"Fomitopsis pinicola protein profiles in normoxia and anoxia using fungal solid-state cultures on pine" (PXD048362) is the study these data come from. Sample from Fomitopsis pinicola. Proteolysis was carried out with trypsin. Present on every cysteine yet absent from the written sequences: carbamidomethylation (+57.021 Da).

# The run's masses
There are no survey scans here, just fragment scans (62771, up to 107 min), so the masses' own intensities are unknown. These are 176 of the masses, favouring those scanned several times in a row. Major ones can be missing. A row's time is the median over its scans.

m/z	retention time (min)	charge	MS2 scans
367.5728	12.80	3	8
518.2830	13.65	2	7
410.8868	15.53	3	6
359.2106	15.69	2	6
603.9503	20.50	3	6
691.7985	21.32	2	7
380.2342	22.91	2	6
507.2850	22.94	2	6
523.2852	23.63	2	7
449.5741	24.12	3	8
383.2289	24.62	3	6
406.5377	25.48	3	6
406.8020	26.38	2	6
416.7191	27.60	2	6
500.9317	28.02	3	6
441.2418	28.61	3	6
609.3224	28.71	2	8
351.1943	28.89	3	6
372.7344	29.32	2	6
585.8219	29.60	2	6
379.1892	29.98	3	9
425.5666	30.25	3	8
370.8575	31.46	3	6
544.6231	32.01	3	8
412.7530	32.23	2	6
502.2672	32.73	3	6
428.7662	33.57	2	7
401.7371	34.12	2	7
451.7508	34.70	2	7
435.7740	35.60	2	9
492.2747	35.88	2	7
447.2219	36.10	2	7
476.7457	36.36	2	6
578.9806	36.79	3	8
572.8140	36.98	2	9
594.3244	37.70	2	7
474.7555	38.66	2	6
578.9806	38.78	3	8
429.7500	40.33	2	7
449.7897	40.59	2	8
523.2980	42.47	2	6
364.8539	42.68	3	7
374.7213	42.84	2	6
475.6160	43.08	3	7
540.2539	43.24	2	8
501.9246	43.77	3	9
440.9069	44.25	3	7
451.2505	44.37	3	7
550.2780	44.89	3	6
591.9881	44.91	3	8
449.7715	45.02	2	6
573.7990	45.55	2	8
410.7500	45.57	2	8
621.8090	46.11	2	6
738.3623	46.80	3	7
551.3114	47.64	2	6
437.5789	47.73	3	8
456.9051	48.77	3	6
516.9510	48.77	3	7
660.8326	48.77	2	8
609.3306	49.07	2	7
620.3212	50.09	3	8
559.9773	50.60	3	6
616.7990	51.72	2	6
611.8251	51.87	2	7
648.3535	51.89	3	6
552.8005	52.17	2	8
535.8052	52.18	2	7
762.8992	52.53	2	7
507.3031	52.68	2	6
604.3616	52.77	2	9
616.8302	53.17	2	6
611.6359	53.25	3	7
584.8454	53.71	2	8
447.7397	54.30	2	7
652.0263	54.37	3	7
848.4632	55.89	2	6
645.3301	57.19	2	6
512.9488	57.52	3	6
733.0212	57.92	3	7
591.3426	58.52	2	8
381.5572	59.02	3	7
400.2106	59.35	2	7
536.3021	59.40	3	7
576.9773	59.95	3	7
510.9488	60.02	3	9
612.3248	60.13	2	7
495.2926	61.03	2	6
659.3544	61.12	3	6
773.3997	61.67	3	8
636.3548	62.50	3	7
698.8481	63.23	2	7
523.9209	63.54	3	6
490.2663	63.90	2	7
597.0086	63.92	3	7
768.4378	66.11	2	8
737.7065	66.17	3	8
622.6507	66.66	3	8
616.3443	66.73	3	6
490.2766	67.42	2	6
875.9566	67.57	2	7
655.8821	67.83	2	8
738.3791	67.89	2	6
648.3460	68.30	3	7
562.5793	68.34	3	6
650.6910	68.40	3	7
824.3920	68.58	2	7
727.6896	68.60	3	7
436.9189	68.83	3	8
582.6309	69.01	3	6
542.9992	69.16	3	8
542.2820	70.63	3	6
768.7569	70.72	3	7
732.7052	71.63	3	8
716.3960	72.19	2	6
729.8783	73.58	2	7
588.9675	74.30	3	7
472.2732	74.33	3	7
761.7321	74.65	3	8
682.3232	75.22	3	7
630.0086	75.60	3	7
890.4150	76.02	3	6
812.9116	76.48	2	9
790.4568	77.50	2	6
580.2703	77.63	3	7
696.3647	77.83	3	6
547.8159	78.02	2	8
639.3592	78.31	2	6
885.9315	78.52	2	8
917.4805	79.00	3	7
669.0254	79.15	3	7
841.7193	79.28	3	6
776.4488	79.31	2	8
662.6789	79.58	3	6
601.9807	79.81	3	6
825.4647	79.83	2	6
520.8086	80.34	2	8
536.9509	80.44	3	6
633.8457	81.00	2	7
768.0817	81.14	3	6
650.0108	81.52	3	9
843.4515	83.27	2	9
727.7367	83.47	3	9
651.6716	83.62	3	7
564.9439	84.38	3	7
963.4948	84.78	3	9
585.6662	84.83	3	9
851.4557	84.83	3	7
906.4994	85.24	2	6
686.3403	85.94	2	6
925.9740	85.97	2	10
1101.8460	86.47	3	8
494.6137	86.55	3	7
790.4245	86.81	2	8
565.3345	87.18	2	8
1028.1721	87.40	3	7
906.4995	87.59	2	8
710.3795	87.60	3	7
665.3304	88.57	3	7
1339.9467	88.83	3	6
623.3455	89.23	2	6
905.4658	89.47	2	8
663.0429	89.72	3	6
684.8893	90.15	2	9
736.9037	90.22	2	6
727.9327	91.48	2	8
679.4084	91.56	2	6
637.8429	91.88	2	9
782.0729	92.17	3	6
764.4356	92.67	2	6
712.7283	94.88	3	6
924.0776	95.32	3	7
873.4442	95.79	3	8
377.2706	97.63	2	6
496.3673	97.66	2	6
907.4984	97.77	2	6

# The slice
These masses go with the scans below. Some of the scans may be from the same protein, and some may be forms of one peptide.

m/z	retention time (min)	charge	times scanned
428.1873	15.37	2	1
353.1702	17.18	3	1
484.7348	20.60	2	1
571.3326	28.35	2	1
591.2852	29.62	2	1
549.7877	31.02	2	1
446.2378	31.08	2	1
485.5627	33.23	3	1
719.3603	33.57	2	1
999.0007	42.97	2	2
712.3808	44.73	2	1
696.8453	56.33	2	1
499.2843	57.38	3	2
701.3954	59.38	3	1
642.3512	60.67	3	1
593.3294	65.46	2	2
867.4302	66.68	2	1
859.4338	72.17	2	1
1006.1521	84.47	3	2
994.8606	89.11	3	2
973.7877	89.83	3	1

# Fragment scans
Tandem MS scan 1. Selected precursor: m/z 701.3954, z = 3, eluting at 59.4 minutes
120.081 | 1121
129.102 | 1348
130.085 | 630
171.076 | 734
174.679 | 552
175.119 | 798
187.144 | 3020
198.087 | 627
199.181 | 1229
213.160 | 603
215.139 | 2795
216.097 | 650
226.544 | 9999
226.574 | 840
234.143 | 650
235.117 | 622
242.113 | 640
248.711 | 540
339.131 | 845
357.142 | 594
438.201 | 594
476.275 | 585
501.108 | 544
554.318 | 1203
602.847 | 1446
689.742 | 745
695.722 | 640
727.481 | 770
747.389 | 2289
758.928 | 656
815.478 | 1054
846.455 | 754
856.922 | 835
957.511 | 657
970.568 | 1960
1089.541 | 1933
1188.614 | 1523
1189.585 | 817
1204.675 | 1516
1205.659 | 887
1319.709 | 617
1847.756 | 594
Suggested sequence: QSASVIVVNPHNEVLLVQR
Certainty: highly likely
Ion assignments:
970.568,y8
1204.675,y10
602.847,y10++
554.318,y9++
815.478,y14++
175.119,y1
727.481,y6
758.928,y13++
216.097,b2
695.722,precursor-NH3+++
198.087,b2-H2O
357.142,b4-NH3
Probably mixed in: TLVDQVGVDELSK, charge 2, m/z 701.87; its peaks: b2 215.139, y2 234.143, y4 476.275, y7 747.389, y8 846.455, y10 1089.541, y11 1188.614

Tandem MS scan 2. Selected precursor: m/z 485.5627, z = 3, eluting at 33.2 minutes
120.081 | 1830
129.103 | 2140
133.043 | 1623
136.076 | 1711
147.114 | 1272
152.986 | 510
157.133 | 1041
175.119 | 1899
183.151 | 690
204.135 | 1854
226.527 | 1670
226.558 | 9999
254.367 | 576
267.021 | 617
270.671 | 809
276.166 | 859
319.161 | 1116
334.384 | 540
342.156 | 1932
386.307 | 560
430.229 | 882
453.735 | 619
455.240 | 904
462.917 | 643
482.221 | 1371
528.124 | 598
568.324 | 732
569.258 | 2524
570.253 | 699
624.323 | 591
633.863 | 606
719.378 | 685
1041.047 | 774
Suggested sequence: FGHILASCSYDGK
Certainty: almost certain
Ion assignments:
569.258,y5
129.103,y1-H2O
342.156,b3
204.135,y2
120.081,imm. F
136.076,imm. Y
133.043,imm. C(cam)
482.221,y4
147.114,y1
319.161,y3
455.240,b4
568.324,b5

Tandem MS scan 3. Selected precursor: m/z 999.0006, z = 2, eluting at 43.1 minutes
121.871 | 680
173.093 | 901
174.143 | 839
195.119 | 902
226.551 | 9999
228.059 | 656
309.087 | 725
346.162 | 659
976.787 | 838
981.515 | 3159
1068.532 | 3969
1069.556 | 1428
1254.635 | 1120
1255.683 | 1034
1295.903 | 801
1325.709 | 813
Suggested sequence: TALDPSSASVSPTSGAPAPAGR
Certainty: about even
Ion assignments:
1068.532,y12
981.515,y11
1254.635,y14
173.093,b2

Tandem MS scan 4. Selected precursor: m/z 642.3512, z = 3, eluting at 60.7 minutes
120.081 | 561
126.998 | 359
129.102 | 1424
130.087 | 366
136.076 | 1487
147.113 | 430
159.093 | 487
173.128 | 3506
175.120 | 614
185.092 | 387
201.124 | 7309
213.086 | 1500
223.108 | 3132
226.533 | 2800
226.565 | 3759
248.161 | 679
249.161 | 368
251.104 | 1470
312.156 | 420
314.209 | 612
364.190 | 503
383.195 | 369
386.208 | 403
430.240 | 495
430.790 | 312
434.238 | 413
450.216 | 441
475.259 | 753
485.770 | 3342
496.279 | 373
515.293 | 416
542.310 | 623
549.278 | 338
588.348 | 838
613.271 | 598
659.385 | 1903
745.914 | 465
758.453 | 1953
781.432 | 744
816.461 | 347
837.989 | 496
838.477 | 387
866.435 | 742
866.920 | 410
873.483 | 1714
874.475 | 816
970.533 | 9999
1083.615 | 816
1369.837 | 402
Suggested sequence: SYIATASQDKTVLIWTK
Certainty: highly likely
Ion assignments:
223.108,a2
136.076,imm. Y
251.104,b2
129.102,y1-H2O
781.432,y14++
248.161,y2
364.190,b3
837.989,y15++
159.093,imm. W
745.914,y13++
147.113,y1
434.238,y3
130.087,y1-NH3
Probably mixed in: TVIPDVAINSVR, charge 2, m/z 642.37; its peaks: y1 175.120, b2 201.124, b3 314.209, y5 588.348, y6 659.385, y7 758.453, y8 873.483, y9 970.533, y10 1083.615

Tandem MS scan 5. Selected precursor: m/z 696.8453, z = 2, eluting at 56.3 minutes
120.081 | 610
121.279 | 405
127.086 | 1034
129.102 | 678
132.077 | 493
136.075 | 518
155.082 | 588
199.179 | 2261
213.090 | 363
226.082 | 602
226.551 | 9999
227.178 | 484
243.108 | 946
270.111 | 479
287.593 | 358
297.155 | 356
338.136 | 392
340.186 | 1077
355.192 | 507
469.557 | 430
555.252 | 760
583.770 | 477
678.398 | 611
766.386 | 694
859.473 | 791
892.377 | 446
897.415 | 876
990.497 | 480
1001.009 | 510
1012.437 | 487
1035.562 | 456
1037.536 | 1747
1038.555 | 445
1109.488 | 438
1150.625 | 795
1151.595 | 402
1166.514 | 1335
Suggested sequence: LIGPDSCDFIQK
Certainty: highly likely
Ion assignments:
199.179,a2
1166.514,y10
897.415,y7
555.252,y9++
129.102,y1-H2O
120.081,imm. F
1012.437,y8
227.178,b2
270.111,internal GPD
583.770,y10++
1109.488,y9

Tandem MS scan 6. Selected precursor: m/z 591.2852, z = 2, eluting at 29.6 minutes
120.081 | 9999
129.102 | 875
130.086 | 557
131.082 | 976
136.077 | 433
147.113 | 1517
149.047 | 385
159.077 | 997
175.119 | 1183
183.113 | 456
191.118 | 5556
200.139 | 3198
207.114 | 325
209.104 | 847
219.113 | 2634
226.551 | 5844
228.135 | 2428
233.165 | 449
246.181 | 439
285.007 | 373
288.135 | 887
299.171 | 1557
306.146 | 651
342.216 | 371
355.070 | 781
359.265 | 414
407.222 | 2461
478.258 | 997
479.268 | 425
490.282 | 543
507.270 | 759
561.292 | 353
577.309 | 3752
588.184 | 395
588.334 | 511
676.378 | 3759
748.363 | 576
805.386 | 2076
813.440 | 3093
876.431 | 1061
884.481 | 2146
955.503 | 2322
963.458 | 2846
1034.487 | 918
Suggested sequence: FASAGCDNLVK
Certainty: almost certain
Ion assignments:
120.081,imm. F
191.118,a2
200.139,internal NL-CO
963.458,y9
219.113,b2
228.135,internal NL
805.386,y7
147.113,y1
876.431,y8
159.077,internal AS
131.082,internal AS-CO
1034.487,y10
288.135,b3-H2O
129.102,y1-H2O
306.146,b3
748.363,y6
130.086,y1-NH3
588.334,y5
246.181,y2
359.265,y3

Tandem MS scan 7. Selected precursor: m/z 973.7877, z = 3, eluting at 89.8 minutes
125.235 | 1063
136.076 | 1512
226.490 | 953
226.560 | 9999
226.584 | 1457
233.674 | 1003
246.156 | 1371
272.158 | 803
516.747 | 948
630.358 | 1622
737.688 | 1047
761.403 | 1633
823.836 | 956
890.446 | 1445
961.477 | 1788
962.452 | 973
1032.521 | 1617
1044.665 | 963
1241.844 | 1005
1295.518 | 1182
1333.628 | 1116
Suggested sequence: LYDLQGDYQQYSLGNEAAEMGVIDAR
Certainty: about even
Ion assignments:
961.477,y9
761.403,y7
630.358,y6
1032.521,y10
136.076,imm. Y
890.446,y8
246.156,y2

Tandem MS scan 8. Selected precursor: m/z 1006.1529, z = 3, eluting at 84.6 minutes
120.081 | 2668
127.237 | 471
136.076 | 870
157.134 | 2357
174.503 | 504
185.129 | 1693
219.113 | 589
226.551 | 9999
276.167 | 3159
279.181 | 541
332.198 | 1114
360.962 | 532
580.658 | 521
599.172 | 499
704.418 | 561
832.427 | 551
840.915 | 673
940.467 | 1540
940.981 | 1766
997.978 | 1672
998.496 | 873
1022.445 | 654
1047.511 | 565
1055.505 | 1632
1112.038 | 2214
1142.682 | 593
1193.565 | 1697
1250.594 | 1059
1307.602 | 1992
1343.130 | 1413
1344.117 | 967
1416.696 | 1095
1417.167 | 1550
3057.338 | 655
Suggested sequence: AIFANNYLDDSIRPAGYIEWQSTDTR
Certainty: highly likely
Ion assignments:
276.167,y2
120.081,imm. F
157.134,a2
1112.038,y19++
1307.602,y22++
1193.565,y20++
185.129,b2
997.978,y17++
1055.505,y18++
940.467,y16++
1343.130,y23++
332.198,b3
1250.594,y21++
136.076,imm. Y
1022.445,y8
219.113,internal FA

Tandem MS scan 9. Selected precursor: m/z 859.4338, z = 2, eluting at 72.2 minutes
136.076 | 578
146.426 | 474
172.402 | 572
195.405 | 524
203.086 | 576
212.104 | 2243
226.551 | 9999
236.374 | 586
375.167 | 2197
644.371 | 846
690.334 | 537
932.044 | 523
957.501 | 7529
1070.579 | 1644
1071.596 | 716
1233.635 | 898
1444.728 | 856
Suggested sequence: MAAPNYLPTDQDILR
Certainty: highly likely
Ion assignments:
957.501,y8
212.104,internal PN
375.167,internal PNY
1070.579,y9
1233.635,y10
1444.728,y12
644.371,y5
136.076,imm. Y
203.086,b2

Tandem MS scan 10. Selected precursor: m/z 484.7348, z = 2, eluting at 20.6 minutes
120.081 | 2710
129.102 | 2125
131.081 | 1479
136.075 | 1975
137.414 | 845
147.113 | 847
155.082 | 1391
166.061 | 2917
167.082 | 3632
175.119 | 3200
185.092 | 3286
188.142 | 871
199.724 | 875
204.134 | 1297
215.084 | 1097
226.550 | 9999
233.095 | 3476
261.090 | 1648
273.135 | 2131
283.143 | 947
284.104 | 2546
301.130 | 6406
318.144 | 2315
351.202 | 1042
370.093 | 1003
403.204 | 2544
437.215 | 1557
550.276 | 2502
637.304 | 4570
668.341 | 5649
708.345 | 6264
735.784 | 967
Suggested sequence: YHPGYFGK
Certainty: highly likely
Ion assignments:
301.130,b2
668.341,y6
120.081,imm. F
403.204,y7++
318.144,internal PGY
273.135,a2
129.102,y1-H2O
136.075,imm. Y
204.134,y2
351.202,y3
147.113,y1

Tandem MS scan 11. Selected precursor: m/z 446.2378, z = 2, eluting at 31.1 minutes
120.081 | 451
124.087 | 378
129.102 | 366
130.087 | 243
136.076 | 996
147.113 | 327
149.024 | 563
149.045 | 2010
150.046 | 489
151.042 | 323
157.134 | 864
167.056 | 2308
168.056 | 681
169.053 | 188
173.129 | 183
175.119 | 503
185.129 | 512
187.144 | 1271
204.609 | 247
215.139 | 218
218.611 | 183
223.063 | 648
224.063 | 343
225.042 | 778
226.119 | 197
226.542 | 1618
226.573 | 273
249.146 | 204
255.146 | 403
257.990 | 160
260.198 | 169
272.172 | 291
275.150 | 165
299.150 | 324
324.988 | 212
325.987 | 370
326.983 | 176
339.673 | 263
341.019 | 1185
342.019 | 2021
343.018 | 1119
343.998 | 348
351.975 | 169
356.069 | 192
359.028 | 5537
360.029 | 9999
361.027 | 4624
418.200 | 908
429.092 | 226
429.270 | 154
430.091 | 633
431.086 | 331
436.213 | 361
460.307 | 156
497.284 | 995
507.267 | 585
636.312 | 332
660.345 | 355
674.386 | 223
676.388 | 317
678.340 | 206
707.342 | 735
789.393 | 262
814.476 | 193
Suggested sequence: ALAEGAFGR
Certainty: highly likely
Ion assignments:
157.134,a2
707.342,y7
507.267,y5
185.129,b2
175.119,y1
120.081,imm. F
660.345,b7
636.312,y6

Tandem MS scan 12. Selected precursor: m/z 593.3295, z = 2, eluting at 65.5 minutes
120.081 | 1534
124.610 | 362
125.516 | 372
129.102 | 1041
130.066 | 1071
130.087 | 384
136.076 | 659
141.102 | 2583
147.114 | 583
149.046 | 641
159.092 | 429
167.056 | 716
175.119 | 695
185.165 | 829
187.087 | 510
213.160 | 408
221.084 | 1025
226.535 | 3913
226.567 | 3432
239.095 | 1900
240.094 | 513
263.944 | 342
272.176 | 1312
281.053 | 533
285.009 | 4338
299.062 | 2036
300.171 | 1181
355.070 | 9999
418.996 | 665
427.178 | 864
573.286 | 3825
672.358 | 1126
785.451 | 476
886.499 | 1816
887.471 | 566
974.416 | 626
Suggested sequence: LWTLVPAEEK
Certainty: almost certain
Ion assignments:
573.286,y5
886.499,y8
272.176,a2
300.171,b2
672.358,y6
129.102,y1-H2O
147.114,y1
785.451,y7
159.092,imm. W
130.087,y1-NH3

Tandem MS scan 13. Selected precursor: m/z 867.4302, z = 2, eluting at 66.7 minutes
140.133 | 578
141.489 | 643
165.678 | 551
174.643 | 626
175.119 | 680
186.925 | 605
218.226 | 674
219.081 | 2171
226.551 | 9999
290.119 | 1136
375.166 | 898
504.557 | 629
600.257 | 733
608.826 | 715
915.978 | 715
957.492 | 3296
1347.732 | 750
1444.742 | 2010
Compared with scan 9, this peptide measures about 15.99 Da heavier. The peaks in common include that scan's y8 and y12. Shifted by that mass: scan 9's b2 to 219.081.
Suggested sequence: M(ox)AAPNYLPTDQDILR
Certainty: highly likely
Ion assignments:
957.492,y8
219.081,b2
1444.742,y12
290.119,b3
375.166,internal PNY
608.826,y10-NH3++
175.119,y1

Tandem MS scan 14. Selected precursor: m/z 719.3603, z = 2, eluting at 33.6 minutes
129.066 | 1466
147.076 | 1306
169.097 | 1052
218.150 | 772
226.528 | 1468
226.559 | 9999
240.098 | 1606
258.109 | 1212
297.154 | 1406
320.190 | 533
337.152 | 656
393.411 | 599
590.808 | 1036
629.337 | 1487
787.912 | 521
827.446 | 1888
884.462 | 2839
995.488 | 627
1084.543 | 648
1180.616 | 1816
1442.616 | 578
Suggested sequence: EQPAQGPTPAGWAK
Certainty: highly likely
Ion assignments:
884.462,y9
827.446,y8
1180.616,y12
240.098,b2-H2O
629.337,y6
129.066,internal AG
297.154,internal QPA
258.109,b2
169.097,internal PA
590.808,y12++
218.150,y2
337.152,b3-H2O
995.488,y10-NH3

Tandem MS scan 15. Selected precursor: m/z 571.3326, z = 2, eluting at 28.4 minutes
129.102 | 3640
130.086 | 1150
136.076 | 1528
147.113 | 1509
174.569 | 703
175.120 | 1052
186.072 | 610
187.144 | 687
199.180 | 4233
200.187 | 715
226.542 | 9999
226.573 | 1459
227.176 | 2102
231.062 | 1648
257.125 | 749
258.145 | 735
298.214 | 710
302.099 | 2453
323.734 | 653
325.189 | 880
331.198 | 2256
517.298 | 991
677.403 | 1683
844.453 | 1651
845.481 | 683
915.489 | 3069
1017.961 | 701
Suggested sequence: LLAAQQQLEK
Certainty: highly likely
Ion assignments:
199.180,a2
129.102,y1-H2O
915.489,y8
227.176,b2
844.453,y7
147.113,y1
130.086,y1-NH3
517.298,y4
258.145,y2-H2O
298.214,b3

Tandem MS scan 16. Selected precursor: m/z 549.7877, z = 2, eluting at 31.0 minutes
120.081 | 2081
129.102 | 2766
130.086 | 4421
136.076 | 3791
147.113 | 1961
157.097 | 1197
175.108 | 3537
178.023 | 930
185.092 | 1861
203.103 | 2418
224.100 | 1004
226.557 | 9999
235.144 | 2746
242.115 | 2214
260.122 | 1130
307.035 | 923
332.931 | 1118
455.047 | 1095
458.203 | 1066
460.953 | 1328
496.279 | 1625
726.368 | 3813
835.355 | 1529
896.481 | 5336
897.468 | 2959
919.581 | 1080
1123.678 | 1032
Suggested sequence: TTGITETTFK
Certainty: almost certain
Ion assignments:
896.481,y8
130.086,y1-NH3
726.368,y6
175.108,a2
129.102,y1-H2O
203.103,b2
242.115,b3-H2O
120.081,imm. F
147.113,y1
185.092,b2-H2O
496.279,y4
260.122,b3

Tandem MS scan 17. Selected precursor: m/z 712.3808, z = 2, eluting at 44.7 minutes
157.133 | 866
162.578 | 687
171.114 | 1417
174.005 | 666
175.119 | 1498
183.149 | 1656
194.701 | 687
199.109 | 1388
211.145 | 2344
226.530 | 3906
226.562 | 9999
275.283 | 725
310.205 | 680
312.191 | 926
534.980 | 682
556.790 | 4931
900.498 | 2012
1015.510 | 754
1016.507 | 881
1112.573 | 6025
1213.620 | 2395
Suggested sequence: LPTPDGGQEVIAAR
Certainty: highly likely
Ion assignments:
1112.573,y11
556.790,y11++
1213.620,y12
211.145,b2
900.498,y9
183.149,a2
175.119,y1
171.114,internal PT-CO
199.109,internal PT
312.191,b3
1016.507,y10 isotope
1015.510,y10

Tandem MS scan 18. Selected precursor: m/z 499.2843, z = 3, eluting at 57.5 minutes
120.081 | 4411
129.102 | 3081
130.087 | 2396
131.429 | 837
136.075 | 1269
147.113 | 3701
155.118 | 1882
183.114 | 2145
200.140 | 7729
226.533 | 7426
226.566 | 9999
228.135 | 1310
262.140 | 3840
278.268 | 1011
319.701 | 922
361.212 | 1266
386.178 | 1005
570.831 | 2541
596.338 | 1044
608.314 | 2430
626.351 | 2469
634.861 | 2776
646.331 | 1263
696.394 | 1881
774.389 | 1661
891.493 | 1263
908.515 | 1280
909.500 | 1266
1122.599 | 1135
Suggested sequence: NLQWRPIINVDK
Certainty: almost certain
Ion assignments:
200.140,a2
262.140,y2
147.113,y1
129.102,y1-H2O
634.861,y10++
570.831,y9++
626.351,y10-NH3++
130.087,y1-NH3
228.135,b2
908.515,b7
361.212,y3
891.493,b7-NH3
Probably mixed in: RGGDLFQLGVNYR, charge 3, m/z 498.93; its peaks: b4 386.178, y5 608.314, b6 646.331, b7 774.389

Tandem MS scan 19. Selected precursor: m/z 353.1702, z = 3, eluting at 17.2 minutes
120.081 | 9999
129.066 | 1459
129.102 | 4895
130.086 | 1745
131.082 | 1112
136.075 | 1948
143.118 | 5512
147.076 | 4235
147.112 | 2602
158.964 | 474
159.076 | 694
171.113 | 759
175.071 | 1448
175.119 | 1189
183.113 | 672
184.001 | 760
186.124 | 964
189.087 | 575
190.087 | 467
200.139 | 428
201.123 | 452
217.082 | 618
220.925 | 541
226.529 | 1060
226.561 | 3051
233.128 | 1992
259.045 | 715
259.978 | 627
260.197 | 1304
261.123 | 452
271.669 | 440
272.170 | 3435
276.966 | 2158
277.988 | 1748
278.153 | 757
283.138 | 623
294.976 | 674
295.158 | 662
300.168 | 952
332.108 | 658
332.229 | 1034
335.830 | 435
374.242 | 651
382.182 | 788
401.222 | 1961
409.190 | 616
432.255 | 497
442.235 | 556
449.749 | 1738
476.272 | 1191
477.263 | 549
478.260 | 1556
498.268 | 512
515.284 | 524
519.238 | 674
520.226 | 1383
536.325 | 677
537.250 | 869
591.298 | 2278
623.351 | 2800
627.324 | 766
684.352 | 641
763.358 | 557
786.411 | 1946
Suggested sequence: unidentified

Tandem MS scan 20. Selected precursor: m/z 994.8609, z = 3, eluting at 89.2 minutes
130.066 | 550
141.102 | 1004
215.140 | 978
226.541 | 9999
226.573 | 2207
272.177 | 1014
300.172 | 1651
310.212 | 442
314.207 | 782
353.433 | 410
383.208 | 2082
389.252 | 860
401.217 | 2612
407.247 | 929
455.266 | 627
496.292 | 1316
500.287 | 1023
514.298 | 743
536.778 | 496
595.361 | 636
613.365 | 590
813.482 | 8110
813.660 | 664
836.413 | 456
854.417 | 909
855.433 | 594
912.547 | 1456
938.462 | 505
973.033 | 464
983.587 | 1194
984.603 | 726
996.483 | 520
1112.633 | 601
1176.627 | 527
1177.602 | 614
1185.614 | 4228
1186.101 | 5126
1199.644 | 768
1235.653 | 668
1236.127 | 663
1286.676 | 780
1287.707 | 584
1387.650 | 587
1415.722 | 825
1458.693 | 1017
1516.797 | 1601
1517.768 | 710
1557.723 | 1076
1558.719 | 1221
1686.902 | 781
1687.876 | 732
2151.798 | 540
Suggested sequence: LWTLVPAEEKEGLTESSEAVPVIDTLR
Certainty: almost certain
Ion assignments:
813.482,y7
1185.614,y22++
401.217,b3
383.208,b3-H2O
300.172,b2
1516.797,y14
912.547,y8
496.292,b4-H2O
983.587,y9
500.287,internal WTLV
272.177,a2
215.140,internal TL
407.247,y7++
389.252,y3
1415.722,y13
314.207,internal TLV
1686.902,y16
1286.676,y12
1199.644,y11
514.298,b4
595.361,b5-H2O
1112.633,y10
613.365,b5
310.212,internal LVP

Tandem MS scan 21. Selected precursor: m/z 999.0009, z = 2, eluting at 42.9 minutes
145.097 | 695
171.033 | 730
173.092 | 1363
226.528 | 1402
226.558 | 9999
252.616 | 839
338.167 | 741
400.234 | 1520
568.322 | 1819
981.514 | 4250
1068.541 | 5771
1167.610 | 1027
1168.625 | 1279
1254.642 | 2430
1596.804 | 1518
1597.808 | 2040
Suggested sequence: TALDPSSASVSPTSGAPAPAGR
Certainty: highly likely
Ion assignments:
1068.541,y12
981.514,y11
1254.642,y14
1597.808,y18 isotope
568.322,y6
400.234,y4
1596.804,y18
173.092,b2
1167.610,y13
145.097,a2

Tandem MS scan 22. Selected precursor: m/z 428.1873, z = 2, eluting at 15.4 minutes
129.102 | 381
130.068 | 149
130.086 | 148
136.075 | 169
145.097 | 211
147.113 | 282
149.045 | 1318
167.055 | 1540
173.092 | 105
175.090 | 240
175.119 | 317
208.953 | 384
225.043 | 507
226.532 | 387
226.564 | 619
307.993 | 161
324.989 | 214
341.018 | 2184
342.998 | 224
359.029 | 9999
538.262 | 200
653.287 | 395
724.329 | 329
Suggested sequence: MADEYAR
Certainty: highly likely
Ion assignments:
653.287,y5
724.329,y6
175.119,y1
175.090,a2
538.262,y4
136.075,imm. Y

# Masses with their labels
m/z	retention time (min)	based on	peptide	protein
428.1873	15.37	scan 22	MADEYAR	Probable vacuolar protein sorting-associated protein 16 homolog (S8F8S2)
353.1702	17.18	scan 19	no label	-
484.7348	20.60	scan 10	YHPGYFGK	Large ribosomal subunit protein uL15/eL18 domain-containing protein (S8DIL0)
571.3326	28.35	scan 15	LLAAQQQLEK	Probable vacuolar protein sorting-associated protein 16 homolog (S8F8S2)
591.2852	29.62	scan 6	FASAGCDNLVK	Uncharacterized protein (S8DP92)
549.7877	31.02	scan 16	TTGITETTFK	Guanine nucleotide-binding protein subunit alpha (S8FUA4)
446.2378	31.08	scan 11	ALAEGAFGR	Nudix hydrolase domain-containing protein (S8E6M2)
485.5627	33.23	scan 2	FGHILASCSYDGK	Uncharacterized protein (S8DP92)
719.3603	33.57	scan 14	EQPAQGPTPAGWAK	Uncharacterized protein (S8DP92)
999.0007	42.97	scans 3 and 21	TALDPSSASVSPTSGAPAPAGR	Uncharacterized protein (S8DP92)
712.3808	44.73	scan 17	LPTPDGGQEVIAAR	Nudix hydrolase domain-containing protein (S8E6M2)
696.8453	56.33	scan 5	LIGPDSCDFIQK	Probable vacuolar protein sorting-associated protein 16 homolog (S8F8S2)
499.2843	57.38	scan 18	NLQWRPIINVDK	Large ribosomal subunit protein uL15/eL18 domain-containing protein (S8DIL0)
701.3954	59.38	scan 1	QSASVIVVNPHNEVLLVQR	Nudix hydrolase domain-containing protein (S8E6M2)
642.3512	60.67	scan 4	SYIATASQDKTVLIWTK	Uncharacterized protein (S8DP92)
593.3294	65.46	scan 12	LWTLVPAEEK	Large ribosomal subunit protein uL15/eL18 domain-containing protein (S8DIL0)
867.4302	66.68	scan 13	M(ox)AAPNYLPTDQDILR	Guanine nucleotide-binding protein subunit alpha (S8FUA4)
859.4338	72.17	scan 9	MAAPNYLPTDQDILR	Guanine nucleotide-binding protein subunit alpha (S8FUA4)
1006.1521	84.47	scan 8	AIFANNYLDDSIRPAGYIEWQSTDTR	pectinesterase (S8E3J3)
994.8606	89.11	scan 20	LWTLVPAEEKEGLTESSEAVPVIDTLR	Large ribosomal subunit protein uL15/eL18 domain-containing protein (S8DIL0)
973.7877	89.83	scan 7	LYDLQGDYQQYSLGNEAAEMGVIDAR (uncertain)	Probable vacuolar protein sorting-associated protein 16 homolog (S8F8S2), if the peptide is right

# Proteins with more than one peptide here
- Scans 1, 11 and 17: 3 peptides of Nudix hydrolase domain-containing protein (FOMPIDRAFT_1037232, S8E6M2, Fomitopsis schrenkii). These scans cover residues 13-31, 164-177 and 225-233 of its 306 residues.
- Scans 2, 4, 6, 14 and 21: 5 peptides of Uncharacterized protein (FOMPIDRAFT_1169708, S8DP92, Fomitopsis schrenkii). These scans cover residues 58-70, 76-89, 183-193, 231-247 and 257-278 of its 323 residues. Scan 3 may belong here too.
- Scans 5, 15 and 22: 3 peptides of Probable vacuolar protein sorting-associated protein 16 homolog (FOMPIDRAFT_1043679, S8F8S2, Fomitopsis schrenkii). These scans cover residues 316-327 and 677-693 of its 844 residues. Scan 7 may belong here too.
- Scans 9, 13 and 16: 2 peptides of Guanine nucleotide-binding protein subunit alpha (FOMPIDRAFT_1034807, S8FUA4, Fomitopsis schrenkii). These scans cover residues 162-176 and 181-190 of its 354 residues.
- Scans 10, 12, 18 and 20: 4 peptides of Large ribosomal subunit protein uL15/eL18 domain-containing protein (FOMPIDRAFT_1026549, S8DIL0, Fomitopsis schrenkii). These scans cover residues 48-55 and 66-104 of its 147 residues.